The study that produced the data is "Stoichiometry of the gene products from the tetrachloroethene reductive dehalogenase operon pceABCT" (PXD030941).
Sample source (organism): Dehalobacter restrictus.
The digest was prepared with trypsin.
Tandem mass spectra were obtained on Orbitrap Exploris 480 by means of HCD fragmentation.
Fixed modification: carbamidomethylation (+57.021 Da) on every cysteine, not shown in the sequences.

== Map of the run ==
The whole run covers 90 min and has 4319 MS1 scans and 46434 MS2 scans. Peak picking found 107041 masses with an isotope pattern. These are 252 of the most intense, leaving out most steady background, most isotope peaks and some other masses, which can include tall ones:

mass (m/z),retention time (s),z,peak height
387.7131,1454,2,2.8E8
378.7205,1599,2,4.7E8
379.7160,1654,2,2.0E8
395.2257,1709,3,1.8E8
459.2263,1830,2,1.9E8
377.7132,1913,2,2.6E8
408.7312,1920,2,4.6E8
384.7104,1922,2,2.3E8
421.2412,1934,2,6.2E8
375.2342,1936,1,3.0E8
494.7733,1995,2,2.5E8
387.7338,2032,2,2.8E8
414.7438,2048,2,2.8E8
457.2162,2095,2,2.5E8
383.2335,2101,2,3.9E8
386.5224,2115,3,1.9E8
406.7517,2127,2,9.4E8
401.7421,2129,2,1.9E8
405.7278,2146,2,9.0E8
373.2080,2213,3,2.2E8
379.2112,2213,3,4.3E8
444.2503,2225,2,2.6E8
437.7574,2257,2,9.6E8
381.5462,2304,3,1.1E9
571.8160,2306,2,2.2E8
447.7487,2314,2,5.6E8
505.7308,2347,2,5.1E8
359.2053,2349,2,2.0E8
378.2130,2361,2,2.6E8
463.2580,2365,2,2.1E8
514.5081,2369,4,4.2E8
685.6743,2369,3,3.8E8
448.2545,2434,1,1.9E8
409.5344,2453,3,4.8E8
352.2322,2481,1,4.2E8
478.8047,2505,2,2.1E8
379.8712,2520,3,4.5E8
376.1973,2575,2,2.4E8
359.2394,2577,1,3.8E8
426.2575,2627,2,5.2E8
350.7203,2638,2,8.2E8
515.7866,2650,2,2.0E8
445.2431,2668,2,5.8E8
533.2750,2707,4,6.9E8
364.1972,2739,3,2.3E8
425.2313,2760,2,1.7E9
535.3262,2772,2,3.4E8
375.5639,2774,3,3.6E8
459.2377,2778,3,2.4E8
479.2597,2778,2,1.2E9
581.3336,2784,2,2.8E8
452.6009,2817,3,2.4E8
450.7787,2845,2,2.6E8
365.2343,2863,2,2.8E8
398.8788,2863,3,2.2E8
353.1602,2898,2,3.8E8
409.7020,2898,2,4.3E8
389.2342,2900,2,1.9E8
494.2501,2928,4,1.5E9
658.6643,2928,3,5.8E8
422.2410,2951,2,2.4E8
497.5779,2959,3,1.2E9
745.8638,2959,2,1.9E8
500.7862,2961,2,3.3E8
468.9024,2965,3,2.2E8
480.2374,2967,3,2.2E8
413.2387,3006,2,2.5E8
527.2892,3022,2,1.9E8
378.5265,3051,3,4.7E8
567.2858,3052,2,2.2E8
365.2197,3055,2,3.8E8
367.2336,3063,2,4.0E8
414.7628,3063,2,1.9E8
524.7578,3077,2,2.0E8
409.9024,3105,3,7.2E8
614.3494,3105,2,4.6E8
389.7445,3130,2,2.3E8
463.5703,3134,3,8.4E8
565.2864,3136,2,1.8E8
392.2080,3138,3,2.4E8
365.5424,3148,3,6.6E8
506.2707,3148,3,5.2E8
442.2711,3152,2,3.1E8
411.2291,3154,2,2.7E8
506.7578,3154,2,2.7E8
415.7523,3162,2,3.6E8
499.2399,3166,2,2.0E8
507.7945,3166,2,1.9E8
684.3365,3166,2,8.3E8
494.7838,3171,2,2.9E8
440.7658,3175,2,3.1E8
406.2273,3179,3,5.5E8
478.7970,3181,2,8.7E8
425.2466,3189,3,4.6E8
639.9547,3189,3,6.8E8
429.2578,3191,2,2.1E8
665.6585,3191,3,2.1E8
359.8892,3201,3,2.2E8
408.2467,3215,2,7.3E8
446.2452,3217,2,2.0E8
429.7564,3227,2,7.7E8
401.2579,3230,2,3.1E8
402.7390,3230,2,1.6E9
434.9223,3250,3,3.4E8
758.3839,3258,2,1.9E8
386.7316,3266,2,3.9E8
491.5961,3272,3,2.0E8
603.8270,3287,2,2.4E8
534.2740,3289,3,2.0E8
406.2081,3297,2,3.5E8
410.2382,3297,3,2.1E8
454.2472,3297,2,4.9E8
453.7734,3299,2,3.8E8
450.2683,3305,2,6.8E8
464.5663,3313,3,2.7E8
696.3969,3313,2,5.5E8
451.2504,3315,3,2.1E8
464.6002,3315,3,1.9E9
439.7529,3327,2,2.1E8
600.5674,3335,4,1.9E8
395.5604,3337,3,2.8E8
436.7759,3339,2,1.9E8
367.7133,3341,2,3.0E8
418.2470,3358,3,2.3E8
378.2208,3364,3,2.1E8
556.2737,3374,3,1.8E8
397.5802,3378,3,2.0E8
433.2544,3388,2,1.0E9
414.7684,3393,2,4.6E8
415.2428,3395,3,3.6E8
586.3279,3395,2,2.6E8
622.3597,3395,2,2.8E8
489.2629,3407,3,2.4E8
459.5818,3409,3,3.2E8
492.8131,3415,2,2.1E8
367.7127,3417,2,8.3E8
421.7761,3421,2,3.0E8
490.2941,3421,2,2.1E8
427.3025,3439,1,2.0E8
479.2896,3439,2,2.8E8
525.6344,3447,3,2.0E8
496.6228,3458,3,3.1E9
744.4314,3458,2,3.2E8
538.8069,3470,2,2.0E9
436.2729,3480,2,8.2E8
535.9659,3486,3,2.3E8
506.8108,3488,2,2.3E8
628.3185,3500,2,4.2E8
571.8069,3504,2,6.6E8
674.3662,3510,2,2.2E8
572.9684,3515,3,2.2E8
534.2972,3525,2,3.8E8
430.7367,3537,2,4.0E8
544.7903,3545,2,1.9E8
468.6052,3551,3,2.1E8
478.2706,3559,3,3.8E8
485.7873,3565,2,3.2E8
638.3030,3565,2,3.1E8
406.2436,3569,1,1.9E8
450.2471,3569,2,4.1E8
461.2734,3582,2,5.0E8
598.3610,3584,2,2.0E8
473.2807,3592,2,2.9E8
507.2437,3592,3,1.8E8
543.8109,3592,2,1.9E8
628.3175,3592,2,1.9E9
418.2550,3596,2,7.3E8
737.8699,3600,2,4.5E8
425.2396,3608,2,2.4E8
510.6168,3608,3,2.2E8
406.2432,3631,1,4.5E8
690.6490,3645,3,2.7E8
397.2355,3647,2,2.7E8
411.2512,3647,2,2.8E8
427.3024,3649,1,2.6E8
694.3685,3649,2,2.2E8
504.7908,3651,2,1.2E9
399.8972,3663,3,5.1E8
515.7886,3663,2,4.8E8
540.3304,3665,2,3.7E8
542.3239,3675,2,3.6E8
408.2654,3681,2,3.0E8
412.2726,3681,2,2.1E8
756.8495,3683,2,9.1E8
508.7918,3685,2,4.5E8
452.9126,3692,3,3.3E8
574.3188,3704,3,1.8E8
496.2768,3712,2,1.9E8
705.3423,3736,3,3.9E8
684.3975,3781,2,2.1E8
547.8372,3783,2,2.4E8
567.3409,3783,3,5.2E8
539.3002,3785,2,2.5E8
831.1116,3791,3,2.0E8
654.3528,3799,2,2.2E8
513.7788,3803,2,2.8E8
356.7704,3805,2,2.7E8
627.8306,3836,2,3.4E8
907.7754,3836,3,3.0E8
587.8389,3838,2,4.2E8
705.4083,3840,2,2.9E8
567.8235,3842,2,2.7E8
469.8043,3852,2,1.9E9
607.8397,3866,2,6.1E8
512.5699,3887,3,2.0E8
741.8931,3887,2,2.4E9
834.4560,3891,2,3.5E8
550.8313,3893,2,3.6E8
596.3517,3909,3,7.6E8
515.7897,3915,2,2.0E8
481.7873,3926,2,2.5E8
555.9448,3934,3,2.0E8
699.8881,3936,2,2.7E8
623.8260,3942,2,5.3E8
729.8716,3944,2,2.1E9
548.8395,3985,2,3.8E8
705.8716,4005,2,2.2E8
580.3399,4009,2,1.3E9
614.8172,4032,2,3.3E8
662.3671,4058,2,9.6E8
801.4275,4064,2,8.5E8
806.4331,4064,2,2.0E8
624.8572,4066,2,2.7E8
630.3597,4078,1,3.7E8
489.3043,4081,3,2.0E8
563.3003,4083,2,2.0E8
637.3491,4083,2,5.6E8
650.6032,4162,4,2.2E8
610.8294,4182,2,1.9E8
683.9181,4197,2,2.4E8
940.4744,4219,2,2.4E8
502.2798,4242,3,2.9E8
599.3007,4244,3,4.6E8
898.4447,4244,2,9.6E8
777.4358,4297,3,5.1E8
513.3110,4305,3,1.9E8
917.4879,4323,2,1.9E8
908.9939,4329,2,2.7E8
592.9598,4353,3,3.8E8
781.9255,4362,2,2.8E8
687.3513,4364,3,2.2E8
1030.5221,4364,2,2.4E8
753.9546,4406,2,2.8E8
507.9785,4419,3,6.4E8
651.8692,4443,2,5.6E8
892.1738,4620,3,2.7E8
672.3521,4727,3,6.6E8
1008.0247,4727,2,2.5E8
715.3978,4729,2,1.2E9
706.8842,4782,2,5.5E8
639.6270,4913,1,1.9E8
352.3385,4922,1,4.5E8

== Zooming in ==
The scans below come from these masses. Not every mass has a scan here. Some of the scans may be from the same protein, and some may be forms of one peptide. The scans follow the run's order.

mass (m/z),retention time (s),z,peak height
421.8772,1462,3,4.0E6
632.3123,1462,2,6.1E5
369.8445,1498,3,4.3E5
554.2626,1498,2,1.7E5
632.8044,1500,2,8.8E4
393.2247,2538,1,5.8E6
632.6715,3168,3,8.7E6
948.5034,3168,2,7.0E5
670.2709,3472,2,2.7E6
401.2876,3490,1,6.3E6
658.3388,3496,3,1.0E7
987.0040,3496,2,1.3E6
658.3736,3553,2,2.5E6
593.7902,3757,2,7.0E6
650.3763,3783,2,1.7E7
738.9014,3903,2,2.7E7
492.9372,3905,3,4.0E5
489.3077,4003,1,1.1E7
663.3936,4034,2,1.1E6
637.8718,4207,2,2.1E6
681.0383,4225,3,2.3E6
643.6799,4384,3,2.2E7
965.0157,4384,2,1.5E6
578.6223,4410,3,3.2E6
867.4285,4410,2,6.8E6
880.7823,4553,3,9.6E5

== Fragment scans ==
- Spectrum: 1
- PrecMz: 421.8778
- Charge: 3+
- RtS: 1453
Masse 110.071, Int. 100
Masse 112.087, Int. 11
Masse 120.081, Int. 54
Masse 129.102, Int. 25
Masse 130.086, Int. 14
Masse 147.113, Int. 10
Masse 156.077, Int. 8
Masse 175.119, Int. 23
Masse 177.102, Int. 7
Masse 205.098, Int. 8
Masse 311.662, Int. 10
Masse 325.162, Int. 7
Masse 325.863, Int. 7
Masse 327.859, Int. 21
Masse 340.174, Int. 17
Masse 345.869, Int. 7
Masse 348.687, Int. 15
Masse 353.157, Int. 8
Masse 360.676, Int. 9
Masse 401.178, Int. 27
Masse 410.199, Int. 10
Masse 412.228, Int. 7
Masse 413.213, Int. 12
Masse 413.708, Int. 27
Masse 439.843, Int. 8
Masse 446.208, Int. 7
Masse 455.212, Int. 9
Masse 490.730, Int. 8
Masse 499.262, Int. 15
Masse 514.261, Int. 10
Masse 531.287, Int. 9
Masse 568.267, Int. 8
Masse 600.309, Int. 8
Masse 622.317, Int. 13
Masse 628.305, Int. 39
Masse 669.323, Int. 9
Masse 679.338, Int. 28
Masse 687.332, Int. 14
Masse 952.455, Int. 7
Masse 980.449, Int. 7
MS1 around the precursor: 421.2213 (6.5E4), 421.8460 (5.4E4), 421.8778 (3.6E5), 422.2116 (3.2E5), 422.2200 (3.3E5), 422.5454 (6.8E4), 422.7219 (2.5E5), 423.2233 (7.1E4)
Peptide call: REDLNHSGAHK (confidence 99%)
Ions assigned:
imm. H	110.071
imm. R-17	112.087
y1-18	129.102
y1-17	130.086
y1	147.113
HSGA internal	353.157
b3	401.178
y4	412.228
b8-18(2+)	446.208
b8(2+)	455.212
b9(2+)	490.730
y5	499.262
b4	514.261
a5	600.309
b5	628.305
a9	952.455
b9	980.449

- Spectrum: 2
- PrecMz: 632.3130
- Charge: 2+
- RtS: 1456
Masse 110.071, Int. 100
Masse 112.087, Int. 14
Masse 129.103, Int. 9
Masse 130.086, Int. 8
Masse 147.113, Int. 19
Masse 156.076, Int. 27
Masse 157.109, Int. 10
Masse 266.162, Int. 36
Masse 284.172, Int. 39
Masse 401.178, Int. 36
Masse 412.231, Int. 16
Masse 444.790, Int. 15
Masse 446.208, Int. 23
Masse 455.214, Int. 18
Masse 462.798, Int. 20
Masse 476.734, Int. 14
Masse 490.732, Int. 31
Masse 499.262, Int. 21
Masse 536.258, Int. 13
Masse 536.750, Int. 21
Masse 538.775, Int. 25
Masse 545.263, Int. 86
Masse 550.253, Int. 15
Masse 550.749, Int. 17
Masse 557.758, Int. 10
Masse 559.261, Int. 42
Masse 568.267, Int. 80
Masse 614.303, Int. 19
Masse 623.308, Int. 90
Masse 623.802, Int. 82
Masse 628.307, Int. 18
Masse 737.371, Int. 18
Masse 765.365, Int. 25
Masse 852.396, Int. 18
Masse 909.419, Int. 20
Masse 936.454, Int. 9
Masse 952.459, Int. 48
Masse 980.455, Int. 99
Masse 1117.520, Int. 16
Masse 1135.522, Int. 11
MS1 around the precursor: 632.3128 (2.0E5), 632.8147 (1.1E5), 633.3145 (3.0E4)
Same neutral mass as scan 1, at another charge and at about the same time. Recurring here: scan 1's b3, b5, b8(2+), b9, b9(2+), y1, y4 and y5.
Peptide call: REDLNHSGAHK (confidence 99%)
Ions assigned:
imm. H	110.071
imm. R-17	112.087
y1-18	129.103
y1-17	130.086
y1	147.113
y2-18	266.162
y2	284.172
b3	401.178
y4	412.231
b8-18(2+)	446.208
b8(2+)	455.214
b9(2+)	490.732
y5	499.262
y10-18(2+)	545.263
b10-18(2+)	550.253
b10-17(2+)	550.749
b10(2+)	559.261
parent-18(2+)	623.308
parent-17(2+)	623.802
b5	628.307
a6	737.371
b6	765.365
b7	852.396
b8	909.419
a9	952.459
b9	980.455
b10	1117.520

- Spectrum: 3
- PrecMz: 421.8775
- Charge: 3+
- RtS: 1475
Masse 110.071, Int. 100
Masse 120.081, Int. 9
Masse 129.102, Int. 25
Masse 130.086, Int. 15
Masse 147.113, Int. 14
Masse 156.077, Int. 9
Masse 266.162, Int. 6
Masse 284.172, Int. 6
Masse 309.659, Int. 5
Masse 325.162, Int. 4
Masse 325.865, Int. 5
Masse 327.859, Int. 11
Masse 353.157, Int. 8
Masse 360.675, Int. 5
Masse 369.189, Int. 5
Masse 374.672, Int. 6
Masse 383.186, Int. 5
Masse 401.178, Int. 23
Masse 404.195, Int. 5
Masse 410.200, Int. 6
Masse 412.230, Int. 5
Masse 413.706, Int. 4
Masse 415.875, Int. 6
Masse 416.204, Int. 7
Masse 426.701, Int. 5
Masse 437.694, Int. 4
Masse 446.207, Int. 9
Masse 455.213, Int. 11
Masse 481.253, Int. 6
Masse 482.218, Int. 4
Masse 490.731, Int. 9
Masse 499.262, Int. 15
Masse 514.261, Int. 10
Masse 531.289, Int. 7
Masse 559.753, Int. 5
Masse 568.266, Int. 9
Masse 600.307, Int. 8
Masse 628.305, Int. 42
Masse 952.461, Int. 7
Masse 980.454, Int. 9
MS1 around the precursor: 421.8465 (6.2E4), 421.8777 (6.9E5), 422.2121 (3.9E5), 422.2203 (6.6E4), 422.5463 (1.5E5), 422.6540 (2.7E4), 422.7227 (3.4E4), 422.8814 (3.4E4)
Same neutral mass as scan 2, in a different charge state and at about the same time. The peaks in common include that scan's b5, b8(2+), b9, b9(2+), y1, y2, y4 and y5.
Peptide call: REDLNHSGAHK (confidence 99%)
Ions assigned:
imm. H	110.071
y1-18	129.102
y1-17	130.086
y1	147.113
y2-18	266.162
y2	284.172
y6-18(2+)	309.659
HSGA internal	353.157
b6-17(2+)	374.672
b6(2+)	383.186
b3	401.178
y4	412.230
parent-18(3+)	415.875
parent-17(3+)	416.204
b7(2+)	426.701
b8-18(2+)	446.207
b8(2+)	455.213
y5-18	481.253
b9-17(2+)	482.218
b9(2+)	490.731
y5	499.262
b4	514.261
a5	600.307
b5	628.305
a9	952.461
b9	980.454

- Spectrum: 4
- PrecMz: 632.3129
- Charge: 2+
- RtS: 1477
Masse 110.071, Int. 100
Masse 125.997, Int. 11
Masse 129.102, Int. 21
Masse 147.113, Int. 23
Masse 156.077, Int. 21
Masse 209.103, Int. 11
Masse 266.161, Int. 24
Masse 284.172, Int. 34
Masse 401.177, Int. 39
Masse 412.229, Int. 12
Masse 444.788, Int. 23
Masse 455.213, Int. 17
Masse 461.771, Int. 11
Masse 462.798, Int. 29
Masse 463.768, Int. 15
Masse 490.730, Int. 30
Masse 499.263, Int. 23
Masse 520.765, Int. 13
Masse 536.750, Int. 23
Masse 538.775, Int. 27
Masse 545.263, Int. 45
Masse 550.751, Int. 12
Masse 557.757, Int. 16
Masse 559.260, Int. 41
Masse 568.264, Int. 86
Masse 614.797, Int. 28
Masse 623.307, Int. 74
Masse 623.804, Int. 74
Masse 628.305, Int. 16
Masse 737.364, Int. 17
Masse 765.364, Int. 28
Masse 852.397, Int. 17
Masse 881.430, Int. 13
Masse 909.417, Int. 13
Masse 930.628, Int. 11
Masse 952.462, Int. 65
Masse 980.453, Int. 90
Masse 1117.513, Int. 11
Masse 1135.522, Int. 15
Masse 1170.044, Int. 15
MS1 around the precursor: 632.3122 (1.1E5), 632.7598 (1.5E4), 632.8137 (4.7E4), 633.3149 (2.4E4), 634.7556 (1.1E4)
The same precursor as scan 2 and at about the same time. Shared peaks include that scan's b9, b9(2+), b10, b10(2+), y1, y2, y4 and y5.
Peptide call: REDLNHSGAHK (confidence 99%)
Ions assigned:
imm. H	110.071
y1-18	129.102
y1	147.113
AH internal	209.103
y2-18	266.161
y2	284.172
b3	401.177
y4	412.229
b8(2+)	455.213
b9(2+)	490.730
y5	499.263
y10-18(2+)	545.263
b10-17(2+)	550.751
b10(2+)	559.260
parent-18(2+)	623.307
parent-17(2+)	623.804
b5	628.305
a6	737.364
b6	765.364
b7	852.397
b8	909.417
a9	952.462
b9	980.453
b10	1117.513

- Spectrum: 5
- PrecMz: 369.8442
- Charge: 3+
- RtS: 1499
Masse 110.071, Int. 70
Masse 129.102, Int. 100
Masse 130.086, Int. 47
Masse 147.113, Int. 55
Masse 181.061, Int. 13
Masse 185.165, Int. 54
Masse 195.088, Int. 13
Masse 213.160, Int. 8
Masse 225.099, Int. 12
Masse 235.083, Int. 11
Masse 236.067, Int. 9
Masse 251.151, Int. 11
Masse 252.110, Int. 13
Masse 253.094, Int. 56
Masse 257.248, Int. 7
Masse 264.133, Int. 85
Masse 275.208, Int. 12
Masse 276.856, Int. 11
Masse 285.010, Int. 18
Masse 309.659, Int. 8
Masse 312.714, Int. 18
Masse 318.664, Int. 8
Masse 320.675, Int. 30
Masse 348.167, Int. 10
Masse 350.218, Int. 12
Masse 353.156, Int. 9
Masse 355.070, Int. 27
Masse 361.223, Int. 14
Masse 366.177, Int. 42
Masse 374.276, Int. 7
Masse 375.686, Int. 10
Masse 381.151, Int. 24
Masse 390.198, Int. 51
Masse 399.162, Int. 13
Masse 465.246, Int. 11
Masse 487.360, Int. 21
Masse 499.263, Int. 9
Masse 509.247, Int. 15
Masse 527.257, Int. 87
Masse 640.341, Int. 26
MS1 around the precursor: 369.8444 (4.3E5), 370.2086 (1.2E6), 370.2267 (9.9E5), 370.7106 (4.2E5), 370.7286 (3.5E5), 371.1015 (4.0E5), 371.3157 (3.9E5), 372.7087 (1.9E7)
Peptide call: EDLNHSGAHK (confidence 90%)
Ions assigned:
imm. H	110.071
y1-18	129.102
y1-17	130.086
y1	147.113
y6-18(2+)	309.659
y6(2+)	318.664
y7(2+)	375.686
y5	499.263
Likely interfering peptide: VLHGGEK [z=2] - b2 213.160, b3 350.218, y4 390.198, y5 527.257, y6 640.341

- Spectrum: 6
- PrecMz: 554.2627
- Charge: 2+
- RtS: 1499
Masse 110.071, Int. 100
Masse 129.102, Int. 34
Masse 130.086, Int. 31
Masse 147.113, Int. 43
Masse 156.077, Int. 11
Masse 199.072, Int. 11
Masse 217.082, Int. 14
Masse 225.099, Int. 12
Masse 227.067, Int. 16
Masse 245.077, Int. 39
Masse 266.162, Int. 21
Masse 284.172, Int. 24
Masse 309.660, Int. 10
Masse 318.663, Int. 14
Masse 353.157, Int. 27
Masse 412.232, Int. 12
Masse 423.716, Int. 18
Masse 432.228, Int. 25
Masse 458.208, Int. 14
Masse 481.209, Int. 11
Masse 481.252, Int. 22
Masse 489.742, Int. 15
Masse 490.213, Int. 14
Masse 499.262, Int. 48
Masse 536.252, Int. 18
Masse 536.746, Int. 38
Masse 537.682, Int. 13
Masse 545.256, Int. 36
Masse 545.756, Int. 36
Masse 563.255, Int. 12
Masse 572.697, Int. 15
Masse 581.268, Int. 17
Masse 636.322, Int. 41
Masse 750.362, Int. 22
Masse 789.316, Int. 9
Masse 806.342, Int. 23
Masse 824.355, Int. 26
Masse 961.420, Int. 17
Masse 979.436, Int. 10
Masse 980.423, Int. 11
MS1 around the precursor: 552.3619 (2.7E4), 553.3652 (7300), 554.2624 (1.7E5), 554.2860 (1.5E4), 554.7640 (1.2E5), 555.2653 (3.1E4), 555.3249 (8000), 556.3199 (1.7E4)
The same neutral mass as scan 5, at another charge and at about the same time. Recurring here: that scan's y1, y5 and y6(2+).
Peptide call: EDLNHSGAHK (confidence 99%)
Ions assigned:
imm. H	110.071
y1-18	129.102
y1-17	130.086
y1	147.113
a2	217.082
HS internal	225.099
b2-18	227.067
b2	245.077
y2-18	266.162
y2	284.172
y6-18(2+)	309.660
y6(2+)	318.663
HSGA internal	353.157
y4	412.232
y8-17(2+)	423.716
y8(2+)	432.228
b9(2+)	481.209
y5-18	481.252
y9(2+)	489.742
y5	499.262
parent-18(2+)	545.256
parent-18(2+) iso1	545.756
y6	636.322
y7	750.362
b8-18	806.342
b8	824.355
b9	961.420

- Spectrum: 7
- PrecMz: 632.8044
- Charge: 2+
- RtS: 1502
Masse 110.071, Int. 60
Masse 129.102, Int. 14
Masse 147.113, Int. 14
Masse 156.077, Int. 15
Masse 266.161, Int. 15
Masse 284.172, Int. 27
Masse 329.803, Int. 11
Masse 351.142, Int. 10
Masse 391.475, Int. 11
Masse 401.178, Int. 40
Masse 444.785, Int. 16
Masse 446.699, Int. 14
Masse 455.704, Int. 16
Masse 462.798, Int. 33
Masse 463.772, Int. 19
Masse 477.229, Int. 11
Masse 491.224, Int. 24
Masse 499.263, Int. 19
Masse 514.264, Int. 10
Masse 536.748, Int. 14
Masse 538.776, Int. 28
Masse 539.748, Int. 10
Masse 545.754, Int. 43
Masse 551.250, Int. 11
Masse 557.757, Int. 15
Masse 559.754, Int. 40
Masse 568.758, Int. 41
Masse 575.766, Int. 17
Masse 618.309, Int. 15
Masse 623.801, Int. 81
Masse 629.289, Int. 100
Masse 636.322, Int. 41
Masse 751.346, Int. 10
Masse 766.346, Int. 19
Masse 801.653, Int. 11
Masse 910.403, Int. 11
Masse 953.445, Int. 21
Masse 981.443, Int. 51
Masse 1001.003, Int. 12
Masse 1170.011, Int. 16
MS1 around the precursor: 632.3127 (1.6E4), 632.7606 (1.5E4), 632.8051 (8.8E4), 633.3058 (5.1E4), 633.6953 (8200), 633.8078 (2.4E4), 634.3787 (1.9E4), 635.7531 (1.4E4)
Compared with scan 1, the neutral mass is about 0.98 Da heavier. The peaks in common include scan 1's b3, b4, y1 and y5. Moved by the same mass, divided by the ion's charge: that scan's b5 to 629.289, b8(2+) to 455.704, b9 to 981.443, b9(2+) to 491.224.
Peptide call: REDLN[Deamidated]HSGAHK (confidence 99%)
Ions assigned:
imm. H	110.071
y1-18	129.102
y1	147.113
y2-18	266.161
y2	284.172
b3	401.178
b8-18(2+)	446.699
b8(2+)	455.704
b9(2+)	491.224
y5	499.263
b4	514.264
y10-18(2+)	545.754
b10(2+)	559.754
y6-18	618.309
parent-18(2+)	623.801
b5	629.289
y6	636.322
y7	751.346
b6	766.346
b8	910.403
a9	953.445
b9	981.443

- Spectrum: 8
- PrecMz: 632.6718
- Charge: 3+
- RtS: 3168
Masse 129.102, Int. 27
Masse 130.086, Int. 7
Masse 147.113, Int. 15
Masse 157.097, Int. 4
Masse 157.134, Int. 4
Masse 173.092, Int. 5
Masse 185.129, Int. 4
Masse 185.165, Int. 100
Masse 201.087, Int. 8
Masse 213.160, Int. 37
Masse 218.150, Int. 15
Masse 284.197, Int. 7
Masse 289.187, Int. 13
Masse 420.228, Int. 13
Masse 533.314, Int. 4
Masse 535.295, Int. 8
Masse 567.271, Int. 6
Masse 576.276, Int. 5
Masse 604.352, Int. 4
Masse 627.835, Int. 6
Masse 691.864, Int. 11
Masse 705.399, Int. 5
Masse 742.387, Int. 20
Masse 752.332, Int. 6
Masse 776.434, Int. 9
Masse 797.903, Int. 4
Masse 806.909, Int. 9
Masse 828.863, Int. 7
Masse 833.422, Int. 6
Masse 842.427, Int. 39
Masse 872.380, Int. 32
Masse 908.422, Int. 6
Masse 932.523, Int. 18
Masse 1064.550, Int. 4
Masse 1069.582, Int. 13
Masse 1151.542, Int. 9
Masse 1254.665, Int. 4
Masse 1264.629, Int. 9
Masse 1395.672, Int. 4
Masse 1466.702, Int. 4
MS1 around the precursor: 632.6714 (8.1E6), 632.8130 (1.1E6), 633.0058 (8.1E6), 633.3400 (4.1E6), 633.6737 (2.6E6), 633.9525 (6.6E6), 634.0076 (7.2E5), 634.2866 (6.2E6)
Peptide call: VIAETGAGQHGVATAIMAAK (confidence 99%)
Ions assigned:
y1-18	129.102
y1-17	130.086
y1	147.113
GV internal	157.097
IA-28 internal	157.134
AT internal	173.092
IA internal	185.129
a2	185.165
AE internal	201.087
b2	213.160
y2	218.150
b3	284.197
y3	289.187
y4	420.228
y5	533.314
y11(2+)	535.295
y6	604.352
y13(2+)	627.835
y15(2+)	691.864
y7	705.399
y16(2+)	742.387
y8	776.434
y17-18(2+)	797.903
y17(2+)	806.909
y18-18(2+)	833.422
y18(2+)	842.427
y10	932.523
y11	1069.582
y13	1254.665

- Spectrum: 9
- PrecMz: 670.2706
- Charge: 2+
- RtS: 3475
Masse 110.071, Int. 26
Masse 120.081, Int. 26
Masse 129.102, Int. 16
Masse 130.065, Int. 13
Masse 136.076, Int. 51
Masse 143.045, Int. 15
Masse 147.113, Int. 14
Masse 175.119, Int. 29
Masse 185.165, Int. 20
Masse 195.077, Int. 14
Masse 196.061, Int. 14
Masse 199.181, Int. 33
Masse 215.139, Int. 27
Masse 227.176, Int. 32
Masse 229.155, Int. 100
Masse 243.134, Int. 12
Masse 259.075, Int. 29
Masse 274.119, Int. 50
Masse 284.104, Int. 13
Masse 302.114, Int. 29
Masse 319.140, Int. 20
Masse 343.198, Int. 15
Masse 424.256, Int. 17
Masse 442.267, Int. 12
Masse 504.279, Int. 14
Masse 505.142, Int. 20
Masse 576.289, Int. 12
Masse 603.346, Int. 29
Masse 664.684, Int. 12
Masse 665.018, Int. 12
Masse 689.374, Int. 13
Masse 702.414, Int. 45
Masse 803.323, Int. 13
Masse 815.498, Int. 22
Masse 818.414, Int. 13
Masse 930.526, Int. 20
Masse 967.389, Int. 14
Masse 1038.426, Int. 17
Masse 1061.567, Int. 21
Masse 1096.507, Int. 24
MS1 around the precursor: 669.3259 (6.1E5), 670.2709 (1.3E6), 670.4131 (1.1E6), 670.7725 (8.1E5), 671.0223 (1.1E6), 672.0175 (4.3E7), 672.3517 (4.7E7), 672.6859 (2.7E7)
Peptide call: DWAGNFDNTHY (confidence 70%)
Ions assigned:
imm. H	110.071
imm. F	120.081
imm. Y	136.076
a2	274.119
b2-18	284.104
b2	302.114
y2	319.140
y8	967.389
y9	1038.426

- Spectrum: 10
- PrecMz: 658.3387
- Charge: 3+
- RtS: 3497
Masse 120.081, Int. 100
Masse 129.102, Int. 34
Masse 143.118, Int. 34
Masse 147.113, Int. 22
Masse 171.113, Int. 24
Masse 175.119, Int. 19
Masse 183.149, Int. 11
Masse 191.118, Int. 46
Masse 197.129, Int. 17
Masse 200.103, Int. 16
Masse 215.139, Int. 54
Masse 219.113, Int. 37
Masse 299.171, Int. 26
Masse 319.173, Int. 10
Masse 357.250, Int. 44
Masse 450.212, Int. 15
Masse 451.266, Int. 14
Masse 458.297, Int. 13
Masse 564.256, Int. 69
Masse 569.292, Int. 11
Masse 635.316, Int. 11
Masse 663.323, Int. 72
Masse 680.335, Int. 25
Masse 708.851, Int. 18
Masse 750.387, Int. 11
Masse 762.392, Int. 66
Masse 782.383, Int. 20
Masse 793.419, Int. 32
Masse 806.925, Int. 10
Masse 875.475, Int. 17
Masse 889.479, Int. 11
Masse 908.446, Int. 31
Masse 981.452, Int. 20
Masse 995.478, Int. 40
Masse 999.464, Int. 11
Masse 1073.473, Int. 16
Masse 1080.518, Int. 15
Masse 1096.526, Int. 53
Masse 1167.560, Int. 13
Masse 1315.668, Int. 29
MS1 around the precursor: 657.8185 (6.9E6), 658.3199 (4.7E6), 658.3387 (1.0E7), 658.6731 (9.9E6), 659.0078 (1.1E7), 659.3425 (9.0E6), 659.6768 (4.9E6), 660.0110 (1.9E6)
Peptide call: EIADTKPEDVIVVNMSGR (confidence 99%)
Ions assigned:
y1	175.119
a2	215.139
y3	319.173
y4	450.212
y5	564.256
y6	663.323
y7	762.392
y8	875.475
b9-18	981.452
b9	999.464
b10-18	1080.518
y12	1315.668
Likely interfering peptide: FATSDLNDLYR [z=2] - b2 219.113, y3 451.266, y5 680.335, y6 793.419, y7 908.446, y8 995.478, y9 1096.526, y10 1167.560

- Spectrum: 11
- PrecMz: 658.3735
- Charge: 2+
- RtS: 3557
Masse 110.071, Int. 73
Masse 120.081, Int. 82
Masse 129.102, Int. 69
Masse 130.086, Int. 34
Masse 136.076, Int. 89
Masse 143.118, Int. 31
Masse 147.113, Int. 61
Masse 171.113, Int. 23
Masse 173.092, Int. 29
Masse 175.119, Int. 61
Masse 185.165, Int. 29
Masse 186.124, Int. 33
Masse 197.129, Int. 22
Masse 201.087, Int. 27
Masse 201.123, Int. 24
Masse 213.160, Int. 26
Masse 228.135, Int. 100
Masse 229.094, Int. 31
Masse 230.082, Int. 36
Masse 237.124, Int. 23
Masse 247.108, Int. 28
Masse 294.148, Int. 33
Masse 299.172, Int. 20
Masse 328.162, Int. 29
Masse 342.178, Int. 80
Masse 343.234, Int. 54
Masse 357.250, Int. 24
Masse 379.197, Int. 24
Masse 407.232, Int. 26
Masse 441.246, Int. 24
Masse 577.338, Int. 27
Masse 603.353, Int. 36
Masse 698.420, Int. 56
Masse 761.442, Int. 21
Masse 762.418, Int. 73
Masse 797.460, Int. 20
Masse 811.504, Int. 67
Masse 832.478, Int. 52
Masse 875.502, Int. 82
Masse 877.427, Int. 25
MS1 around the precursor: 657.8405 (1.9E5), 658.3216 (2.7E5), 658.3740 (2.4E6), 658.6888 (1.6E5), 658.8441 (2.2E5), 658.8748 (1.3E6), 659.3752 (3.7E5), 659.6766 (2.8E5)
Peptide call: INNVLGQGLLM[Oxidation]K (confidence 99%)
Ions assigned:
y1-18	129.102
y1-17	130.086
y1	147.113
b2	228.135
y2	294.148
LGQ internal	299.172
NNV internal	328.162
b3	342.178
y3-64	343.234
y3	407.232
b4	441.246
y5	577.338
y7-64	698.420
y7	762.418
y8-64	811.504
y8	875.502

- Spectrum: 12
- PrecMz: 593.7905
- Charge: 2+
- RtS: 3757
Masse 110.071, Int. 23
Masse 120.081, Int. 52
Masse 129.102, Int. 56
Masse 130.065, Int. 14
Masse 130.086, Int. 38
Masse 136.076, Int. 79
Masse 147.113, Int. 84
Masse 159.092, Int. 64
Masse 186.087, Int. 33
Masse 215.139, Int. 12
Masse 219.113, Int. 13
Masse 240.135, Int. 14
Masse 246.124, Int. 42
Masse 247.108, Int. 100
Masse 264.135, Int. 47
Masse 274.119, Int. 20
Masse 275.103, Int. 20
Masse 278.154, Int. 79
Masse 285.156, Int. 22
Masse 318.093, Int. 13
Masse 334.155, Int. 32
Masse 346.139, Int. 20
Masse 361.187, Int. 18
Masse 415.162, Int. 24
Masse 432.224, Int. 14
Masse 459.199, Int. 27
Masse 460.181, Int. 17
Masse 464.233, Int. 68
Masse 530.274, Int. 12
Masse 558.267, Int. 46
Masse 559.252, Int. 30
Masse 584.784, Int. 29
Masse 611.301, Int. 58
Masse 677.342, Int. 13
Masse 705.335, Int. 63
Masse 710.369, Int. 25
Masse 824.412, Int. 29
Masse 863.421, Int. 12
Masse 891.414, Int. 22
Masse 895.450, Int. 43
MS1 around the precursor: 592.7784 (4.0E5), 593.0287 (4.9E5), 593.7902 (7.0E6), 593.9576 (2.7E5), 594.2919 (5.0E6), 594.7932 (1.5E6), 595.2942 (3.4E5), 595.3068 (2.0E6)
Peptide call: QYANVFWMK (confidence 99%)
Ions assigned:
imm. F	120.081
y1-18	129.102
y1-17	130.086
imm. Y	136.076
y1	147.113
imm. W	159.092
AN internal	186.087
a2	264.135
b2-18	274.119
b2-17	275.103
y2	278.154
ANV internal	285.156
FW internal	334.155
b3-17	346.139
NVF internal	361.187
ANVF internal	432.224
b4-18	459.199
b4-17	460.181
y3	464.233
b5-18	558.267
b5-17	559.252
parent-18(2+)	584.784
y4	611.301
b6-18	705.335
y5	710.369
y6	824.412
b7-18	891.414
y7	895.450

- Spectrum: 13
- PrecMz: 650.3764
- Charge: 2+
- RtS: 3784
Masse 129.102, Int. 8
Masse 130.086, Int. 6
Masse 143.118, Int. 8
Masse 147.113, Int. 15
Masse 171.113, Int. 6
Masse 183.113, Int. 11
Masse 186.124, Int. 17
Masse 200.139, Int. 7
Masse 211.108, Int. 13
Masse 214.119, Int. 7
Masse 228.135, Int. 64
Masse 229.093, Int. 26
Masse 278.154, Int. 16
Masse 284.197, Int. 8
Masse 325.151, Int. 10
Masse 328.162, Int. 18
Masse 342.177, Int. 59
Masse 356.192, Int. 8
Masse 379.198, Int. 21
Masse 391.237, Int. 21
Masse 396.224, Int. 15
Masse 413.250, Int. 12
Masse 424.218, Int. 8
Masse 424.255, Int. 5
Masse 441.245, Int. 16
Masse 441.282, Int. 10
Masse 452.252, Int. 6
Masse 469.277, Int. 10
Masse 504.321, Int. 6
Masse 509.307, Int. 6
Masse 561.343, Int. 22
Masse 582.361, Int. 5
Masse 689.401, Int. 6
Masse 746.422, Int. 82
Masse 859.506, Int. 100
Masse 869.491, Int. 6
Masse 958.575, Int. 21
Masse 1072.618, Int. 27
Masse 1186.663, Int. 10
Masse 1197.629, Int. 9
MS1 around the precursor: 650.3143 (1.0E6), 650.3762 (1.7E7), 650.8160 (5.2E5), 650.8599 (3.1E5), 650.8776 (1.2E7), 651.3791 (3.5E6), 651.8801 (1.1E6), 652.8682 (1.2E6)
Against scan 11, this peptide measures about 15.99 Da lighter. The peaks in common include scan 11's b2, b3, b4 and y1. Moved by the same mass: that scan's y2 to 278.154, y3 to 391.237, y5 to 561.343, y7 to 746.422, y8 to 859.506.
Peptide call: INNVLGQGLLMK (confidence 99%)
Ions assigned:
y1-18	129.102
y1-17	130.086
LG-28 internal	143.118
y1	147.113
LG internal	171.113
NV-28 internal	186.124
a2	200.139
b2-17	211.108
NV internal	214.119
b2	228.135
NN internal	229.093
y2	278.154
GLL internal	284.197
b3-17	325.151
NNV internal	328.162
b3	342.177
LGQG internal	356.192
y3	391.237
a4	413.250
b4-17	424.218
b4	441.245
y4	504.321
y5	561.343
y6	689.401
y7	746.422
y8	859.506
y9	958.575
y10	1072.618
y11	1186.663

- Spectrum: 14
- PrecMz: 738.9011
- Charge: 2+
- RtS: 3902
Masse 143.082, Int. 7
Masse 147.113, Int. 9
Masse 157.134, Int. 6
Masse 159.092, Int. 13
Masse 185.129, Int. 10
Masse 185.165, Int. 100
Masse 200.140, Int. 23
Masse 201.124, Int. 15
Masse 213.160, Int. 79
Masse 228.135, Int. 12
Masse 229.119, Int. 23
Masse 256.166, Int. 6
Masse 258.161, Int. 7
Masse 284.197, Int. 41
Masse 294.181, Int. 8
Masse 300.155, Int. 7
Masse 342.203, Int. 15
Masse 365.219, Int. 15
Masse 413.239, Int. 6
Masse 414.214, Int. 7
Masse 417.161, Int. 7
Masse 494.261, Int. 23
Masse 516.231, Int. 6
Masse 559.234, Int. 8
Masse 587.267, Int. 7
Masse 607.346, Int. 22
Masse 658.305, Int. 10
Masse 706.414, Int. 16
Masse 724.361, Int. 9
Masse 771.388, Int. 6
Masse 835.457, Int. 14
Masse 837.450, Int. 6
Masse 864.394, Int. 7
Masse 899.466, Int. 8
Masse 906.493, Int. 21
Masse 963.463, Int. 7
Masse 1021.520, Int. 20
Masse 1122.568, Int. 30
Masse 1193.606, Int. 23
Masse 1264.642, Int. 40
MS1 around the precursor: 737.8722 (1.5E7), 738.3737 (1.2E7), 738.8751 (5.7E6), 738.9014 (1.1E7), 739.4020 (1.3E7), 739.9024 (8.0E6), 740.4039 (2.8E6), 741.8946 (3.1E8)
Peptide call: VLAATDAEVIEAFK (confidence 99%)
Ions assigned:
AA internal	143.082
y1	147.113
LA-28 internal	157.134
LA internal	185.129
a2	185.165
EV-28 internal	201.124
b2	213.160
EV internal	229.119
LAA internal	256.166
b3	284.197
y2	294.181
AEV internal	300.155
EVI internal	342.203
y3	365.219
AEVI internal	413.239
TDAE internal	417.161
y4	494.261
y5	607.346
y6	706.414
b8	771.388
y7	835.457
y8	906.493
y9	1021.520
y10	1122.568
y11	1193.606
y12	1264.642

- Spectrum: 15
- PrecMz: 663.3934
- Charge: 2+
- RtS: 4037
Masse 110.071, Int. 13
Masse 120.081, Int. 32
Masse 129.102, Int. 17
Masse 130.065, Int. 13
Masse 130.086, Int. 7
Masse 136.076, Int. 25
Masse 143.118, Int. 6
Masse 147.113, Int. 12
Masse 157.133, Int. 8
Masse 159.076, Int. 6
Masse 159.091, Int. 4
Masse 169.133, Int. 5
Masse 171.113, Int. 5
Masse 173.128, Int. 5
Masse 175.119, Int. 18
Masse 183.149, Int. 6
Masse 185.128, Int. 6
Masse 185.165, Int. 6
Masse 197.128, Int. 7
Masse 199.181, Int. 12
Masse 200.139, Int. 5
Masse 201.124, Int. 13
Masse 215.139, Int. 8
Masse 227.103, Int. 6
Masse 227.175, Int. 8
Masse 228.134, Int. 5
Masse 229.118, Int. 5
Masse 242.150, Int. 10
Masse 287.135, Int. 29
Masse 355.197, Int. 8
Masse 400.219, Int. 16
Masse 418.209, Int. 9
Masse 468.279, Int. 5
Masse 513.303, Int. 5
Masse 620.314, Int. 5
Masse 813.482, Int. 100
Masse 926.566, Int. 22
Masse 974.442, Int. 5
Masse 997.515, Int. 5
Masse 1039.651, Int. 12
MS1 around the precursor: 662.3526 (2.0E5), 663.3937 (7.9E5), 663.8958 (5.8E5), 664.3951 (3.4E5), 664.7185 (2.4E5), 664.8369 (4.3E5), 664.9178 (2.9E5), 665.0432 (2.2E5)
Peptide call: TGQLLPVEIISR (confidence 90%)
Ions assigned:
b2	159.076
PV-28 internal	169.133
IS-28 internal	173.128
y1	175.119
PV internal	197.128
LL-28 internal	199.181
IS internal	201.124
LL internal	227.175
VE internal	229.118
QL internal	242.150
b3	287.135
b4	400.219
b5	513.303
y7	813.482
y8	926.566
y9	1039.651

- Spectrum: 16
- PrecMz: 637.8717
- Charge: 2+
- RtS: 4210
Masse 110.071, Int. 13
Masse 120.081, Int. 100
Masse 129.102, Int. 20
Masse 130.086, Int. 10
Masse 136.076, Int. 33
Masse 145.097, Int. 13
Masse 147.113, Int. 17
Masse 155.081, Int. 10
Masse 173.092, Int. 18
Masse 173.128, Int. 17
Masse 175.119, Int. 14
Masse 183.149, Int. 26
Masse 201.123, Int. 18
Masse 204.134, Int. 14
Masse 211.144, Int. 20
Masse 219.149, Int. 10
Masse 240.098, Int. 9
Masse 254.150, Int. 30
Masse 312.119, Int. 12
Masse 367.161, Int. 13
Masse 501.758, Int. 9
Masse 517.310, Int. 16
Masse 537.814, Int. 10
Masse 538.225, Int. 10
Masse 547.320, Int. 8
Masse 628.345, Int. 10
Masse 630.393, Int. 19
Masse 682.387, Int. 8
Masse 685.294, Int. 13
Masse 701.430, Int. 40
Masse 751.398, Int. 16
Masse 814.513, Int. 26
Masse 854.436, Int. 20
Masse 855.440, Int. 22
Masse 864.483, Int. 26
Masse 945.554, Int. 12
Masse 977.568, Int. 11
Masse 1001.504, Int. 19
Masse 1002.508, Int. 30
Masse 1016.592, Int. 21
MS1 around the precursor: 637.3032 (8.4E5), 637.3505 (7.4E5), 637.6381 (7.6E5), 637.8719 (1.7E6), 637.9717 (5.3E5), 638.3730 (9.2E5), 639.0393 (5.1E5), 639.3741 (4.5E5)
Peptide call: ISPLIDFTQLK (confidence 95%)
Ions assigned:
imm. F	120.081
y1-18	129.102
y1-17	130.086
y1	147.113
a2	173.128
b2	201.123
y9(2+)	537.814
y6	751.398
y7	864.483
y8	977.568

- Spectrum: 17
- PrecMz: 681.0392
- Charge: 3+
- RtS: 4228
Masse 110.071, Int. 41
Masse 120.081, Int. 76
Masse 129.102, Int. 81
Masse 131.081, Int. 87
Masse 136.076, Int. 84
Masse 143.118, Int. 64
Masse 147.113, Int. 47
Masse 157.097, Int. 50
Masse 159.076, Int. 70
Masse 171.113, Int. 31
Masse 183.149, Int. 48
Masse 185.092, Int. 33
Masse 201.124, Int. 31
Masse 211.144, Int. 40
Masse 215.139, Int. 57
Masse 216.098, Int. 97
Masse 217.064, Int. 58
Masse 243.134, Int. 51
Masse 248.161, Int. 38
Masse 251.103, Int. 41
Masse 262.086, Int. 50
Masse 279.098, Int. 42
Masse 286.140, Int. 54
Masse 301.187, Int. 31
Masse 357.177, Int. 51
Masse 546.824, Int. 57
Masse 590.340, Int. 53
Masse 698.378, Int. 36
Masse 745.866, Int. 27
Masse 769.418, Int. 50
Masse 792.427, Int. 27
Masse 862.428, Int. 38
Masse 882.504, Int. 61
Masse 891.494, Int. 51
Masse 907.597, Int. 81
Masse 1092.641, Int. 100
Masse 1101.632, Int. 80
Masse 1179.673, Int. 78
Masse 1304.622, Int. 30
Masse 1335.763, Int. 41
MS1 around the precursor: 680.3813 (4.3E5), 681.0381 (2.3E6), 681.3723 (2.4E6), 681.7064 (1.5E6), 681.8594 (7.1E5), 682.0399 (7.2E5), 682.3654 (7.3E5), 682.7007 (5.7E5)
Peptide call: SAGLDYVGVSPILAHLAETK (confidence 99%)
Ions assigned:
imm. H	110.071
y1-18	129.102
a2	131.081
imm. Y	136.076
GL-28 internal	143.118
y1	147.113
VG internal	157.097
b2	159.076
GL internal	171.113
PI-28 internal	183.149
SP internal	185.092
PI internal	211.144
b3	216.098
y2	248.161
DY-28 internal	251.103
DY internal	279.098
GLD internal	286.140
AGLD internal	357.177
y10(2+)	546.824
y11(2+)	590.340
y6	698.378
y7	769.418
b9	862.428
y8	882.504
y10	1092.641
y11	1179.673
y13	1335.763

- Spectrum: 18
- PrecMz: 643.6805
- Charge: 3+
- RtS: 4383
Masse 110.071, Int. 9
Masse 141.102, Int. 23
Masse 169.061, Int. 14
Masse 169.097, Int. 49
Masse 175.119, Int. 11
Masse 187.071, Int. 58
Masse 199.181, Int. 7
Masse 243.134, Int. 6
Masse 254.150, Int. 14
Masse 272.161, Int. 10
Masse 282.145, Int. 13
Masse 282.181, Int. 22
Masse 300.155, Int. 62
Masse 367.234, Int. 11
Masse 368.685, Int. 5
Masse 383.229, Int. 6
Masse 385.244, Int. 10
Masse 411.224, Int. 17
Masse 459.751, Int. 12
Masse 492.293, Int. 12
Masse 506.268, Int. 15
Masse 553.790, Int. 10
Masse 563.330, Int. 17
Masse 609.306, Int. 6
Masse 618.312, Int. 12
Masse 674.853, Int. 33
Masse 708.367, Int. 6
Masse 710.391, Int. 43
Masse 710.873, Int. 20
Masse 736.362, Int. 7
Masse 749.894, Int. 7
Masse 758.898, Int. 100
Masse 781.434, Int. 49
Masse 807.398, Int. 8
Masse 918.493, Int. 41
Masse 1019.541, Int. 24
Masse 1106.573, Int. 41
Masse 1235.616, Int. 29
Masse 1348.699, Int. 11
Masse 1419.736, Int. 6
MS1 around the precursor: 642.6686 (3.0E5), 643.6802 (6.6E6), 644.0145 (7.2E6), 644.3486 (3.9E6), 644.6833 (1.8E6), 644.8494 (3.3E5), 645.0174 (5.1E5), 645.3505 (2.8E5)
Peptide call: EGLIPALESTHAFAGLFR (confidence 99%)
Ions assigned:
imm. H	110.071
PA-28 internal	141.102
b2-18	169.061
PA internal	169.097
y1	175.119
b2	187.071
LE internal	243.134
a3	272.161
b3-18	282.145
IPA internal	282.181
b3	300.155
PALE internal	411.224
y8(2+)	459.751
y4	492.293
y10(2+)	553.790
y5	563.330
y11-18(2+)	609.306
y11(2+)	618.312
y12(2+)	674.853
y6	710.391
y14-18(2+)	749.894
y14(2+)	758.898
y7	781.434
y8	918.493
y9	1019.541
y10	1106.573
y11	1235.616
y12	1348.699
y13	1419.736

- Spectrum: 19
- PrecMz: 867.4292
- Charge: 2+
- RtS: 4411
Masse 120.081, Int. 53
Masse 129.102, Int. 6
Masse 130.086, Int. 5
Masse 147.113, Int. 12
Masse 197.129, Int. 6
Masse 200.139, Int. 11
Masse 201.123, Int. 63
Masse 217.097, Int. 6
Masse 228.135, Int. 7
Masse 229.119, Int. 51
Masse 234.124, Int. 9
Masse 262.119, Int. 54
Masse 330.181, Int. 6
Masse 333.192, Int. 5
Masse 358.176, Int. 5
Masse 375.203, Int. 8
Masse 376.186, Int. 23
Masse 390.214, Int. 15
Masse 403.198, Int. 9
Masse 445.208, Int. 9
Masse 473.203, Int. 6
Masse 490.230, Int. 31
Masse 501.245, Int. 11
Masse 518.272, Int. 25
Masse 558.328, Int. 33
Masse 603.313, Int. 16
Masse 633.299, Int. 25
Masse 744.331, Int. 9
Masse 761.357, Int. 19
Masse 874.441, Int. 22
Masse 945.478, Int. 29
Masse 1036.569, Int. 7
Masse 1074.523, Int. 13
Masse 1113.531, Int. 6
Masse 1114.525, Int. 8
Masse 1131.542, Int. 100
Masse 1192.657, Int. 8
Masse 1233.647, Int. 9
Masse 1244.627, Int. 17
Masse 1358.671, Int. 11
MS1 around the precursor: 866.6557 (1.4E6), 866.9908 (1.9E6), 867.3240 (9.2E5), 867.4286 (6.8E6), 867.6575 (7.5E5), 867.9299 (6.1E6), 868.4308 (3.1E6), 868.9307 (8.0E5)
Peptide call: DIFNIGEALQDQGWK (confidence 99%)
Ions assigned:
imm. F	120.081
y1-18	129.102
y1-17	130.086
y1	147.113
NI-28 internal	200.139
a2	201.123
NI internal	228.135
b2	229.119
FN-28 internal	234.124
FN internal	262.119
y2	333.192
b3-18	358.176
IFN internal	375.203
b3	376.186
y3	390.214
b4-17	473.203
b4	490.230
y4-17	501.245
y4	518.272
b5	603.313
y5	633.299
y6-17	744.331
y6	761.357
y7	874.441
y8	945.478
y9	1074.523
y10-18	1113.531
y10-17	1114.525
y10	1131.542
y11	1244.627
y12	1358.671

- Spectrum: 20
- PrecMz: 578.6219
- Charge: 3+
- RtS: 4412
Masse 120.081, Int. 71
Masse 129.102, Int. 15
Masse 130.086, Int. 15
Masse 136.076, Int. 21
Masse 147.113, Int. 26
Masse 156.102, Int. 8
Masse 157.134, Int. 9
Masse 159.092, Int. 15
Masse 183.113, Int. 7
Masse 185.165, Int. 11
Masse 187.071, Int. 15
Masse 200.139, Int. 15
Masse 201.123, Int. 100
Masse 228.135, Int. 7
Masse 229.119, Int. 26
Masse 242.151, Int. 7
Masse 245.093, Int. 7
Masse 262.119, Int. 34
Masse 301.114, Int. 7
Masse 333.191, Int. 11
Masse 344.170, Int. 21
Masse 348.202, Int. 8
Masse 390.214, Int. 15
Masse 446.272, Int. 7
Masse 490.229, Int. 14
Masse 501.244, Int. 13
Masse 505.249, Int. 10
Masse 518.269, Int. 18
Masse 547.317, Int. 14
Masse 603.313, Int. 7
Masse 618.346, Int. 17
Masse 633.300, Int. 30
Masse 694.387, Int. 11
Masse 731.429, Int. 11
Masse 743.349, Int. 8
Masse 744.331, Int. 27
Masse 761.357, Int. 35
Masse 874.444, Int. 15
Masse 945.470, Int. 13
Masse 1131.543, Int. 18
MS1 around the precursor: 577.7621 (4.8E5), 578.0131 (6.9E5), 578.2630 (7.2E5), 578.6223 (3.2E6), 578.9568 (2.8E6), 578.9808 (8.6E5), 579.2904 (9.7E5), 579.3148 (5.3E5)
Same neutral mass as scan 19, in a different charge state and at about the same time. Recurring here: that scan's y2, y3, y4, y5, y6, y7, y8 and y10.
Peptide call: DIFNIGEALQDQGWK (confidence 99%)
Ions assigned:
imm. F	120.081
y1-18	129.102
y1-17	130.086
y1	147.113
imm. W	159.092
GE internal	187.071
NI-28 internal	200.139
a2	201.123
NI internal	228.135
b2	229.119
LQ internal	242.151
FN internal	262.119
DQG internal	301.114
y2	333.191
y3	390.214
b4	490.229
y4-17	501.244
y4	518.269
b5	603.313
y5	633.300
y6-18	743.349
y6-17	744.331
y6	761.357
y7	874.444
y8	945.470
y10	1131.543

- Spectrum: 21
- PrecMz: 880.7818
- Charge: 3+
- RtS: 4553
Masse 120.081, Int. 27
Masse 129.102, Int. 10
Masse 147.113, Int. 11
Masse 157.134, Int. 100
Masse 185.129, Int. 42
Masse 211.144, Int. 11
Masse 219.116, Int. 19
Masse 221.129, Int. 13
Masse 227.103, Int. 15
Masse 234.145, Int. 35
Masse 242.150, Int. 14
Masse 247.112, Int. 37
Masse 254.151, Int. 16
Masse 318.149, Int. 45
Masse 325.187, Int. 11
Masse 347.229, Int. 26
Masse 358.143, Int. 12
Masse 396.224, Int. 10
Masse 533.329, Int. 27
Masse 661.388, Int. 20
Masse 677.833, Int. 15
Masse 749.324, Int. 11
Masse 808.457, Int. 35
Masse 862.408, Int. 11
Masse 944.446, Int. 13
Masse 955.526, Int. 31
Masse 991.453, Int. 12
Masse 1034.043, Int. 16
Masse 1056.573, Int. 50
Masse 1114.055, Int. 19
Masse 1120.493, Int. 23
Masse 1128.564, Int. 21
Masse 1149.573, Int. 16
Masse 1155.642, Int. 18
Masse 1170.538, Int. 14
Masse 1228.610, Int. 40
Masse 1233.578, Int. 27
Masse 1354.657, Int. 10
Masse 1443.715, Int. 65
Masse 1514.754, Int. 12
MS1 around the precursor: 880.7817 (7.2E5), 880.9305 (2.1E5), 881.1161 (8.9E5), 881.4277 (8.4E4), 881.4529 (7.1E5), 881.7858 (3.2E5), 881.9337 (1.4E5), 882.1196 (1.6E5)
Peptide call: ALGTACGPRPFPEMVTFFQSVISK (confidence 99%)
Ions assigned:
imm. F	120.081
y1-18	129.102
y1	147.113
a2	157.134
b2	185.129
PE internal	227.103
y2	234.145
b3	242.150
b4-18	325.187
y3	347.229
PEM internal	358.143
b5-18	396.224
y5	533.329
y6	661.388
b13(2+)	677.833
y7	808.457
y8	955.526
y18(2+)	1034.043
y9	1056.573
y19(2+)	1114.055
b11	1128.564
y20(2+)	1149.573
y10	1155.642
y22(2+)	1228.610
b13	1354.657

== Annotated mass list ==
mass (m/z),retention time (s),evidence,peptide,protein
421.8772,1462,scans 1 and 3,REDLNHSGAHK,trpB
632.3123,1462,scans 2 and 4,REDLNHSGAHK,trpB
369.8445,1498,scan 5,EDLNHSGAHK,trpB
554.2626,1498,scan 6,EDLNHSGAHK,trpB
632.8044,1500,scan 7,REDLN[Deamidated]HSGAHK,trpB
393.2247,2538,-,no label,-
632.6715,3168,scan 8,VIAETGAGQHGVATAIMAAK,trpB
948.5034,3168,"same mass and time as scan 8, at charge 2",VIAETGAGQHGVATAIMAAK,trpB
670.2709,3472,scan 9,DWAGNFDNTHY (uncertain),"trpB, if the peptide is right"
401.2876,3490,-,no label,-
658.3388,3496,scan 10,EIADTKPEDVIVVNMSGR,trpB
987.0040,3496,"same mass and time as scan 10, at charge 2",EIADTKPEDVIVVNMSGR,trpB
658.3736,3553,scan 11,INNVLGQGLLM[Oxidation]K,trpB
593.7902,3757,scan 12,QYANVFWMK,trpB
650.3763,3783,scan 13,INNVLGQGLLMK,trpB
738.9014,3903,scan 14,VLAATDAEVIEAFK,trpB
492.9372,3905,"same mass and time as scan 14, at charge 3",VLAATDAEVIEAFK,trpB
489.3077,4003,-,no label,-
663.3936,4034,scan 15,TGQLLPVEIISR,Flagellar hook-length control protein-like C-terminal domain-containing protein (A0A857DK30)
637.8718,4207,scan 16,ISPLIDFTQLK,Flagellar hook-length control protein-like C-terminal domain-containing protein (A0A857DK30)
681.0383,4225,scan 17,SAGLDYVGVSPILAHLAETK,trpB
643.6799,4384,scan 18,EGLIPALESTHAFAGLFR,trpB
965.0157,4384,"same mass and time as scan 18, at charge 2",EGLIPALESTHAFAGLFR,trpB
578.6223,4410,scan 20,DIFNIGEALQDQGWK,trpB
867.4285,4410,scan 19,DIFNIGEALQDQGWK,trpB
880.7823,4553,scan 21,ALGTACGPRPFPEMVTFFQSVISK,trpB

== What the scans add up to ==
- Scans 1, 2, 3, 4, 5, 6, 7, 8, 10, 11, 12, 13, 14, 17, 18, 19, 20 and 21: 11 peptides of Tryptophan synthase beta chain (trpB, A0A857DIZ4). These scans cover residues 84-106, 113-132, 149-157, 194-217, 310-329, 333-346, 352-387 and 391-405 of its 417 residues. Scan 9 may belong here too.
- Scans 15 and 16: 2 peptides of Flagellar hook-length control protein-like C-terminal domain-containing protein (GQ588_08870, A0A857DK30). These scans cover residues 12-34 of its 476 residues.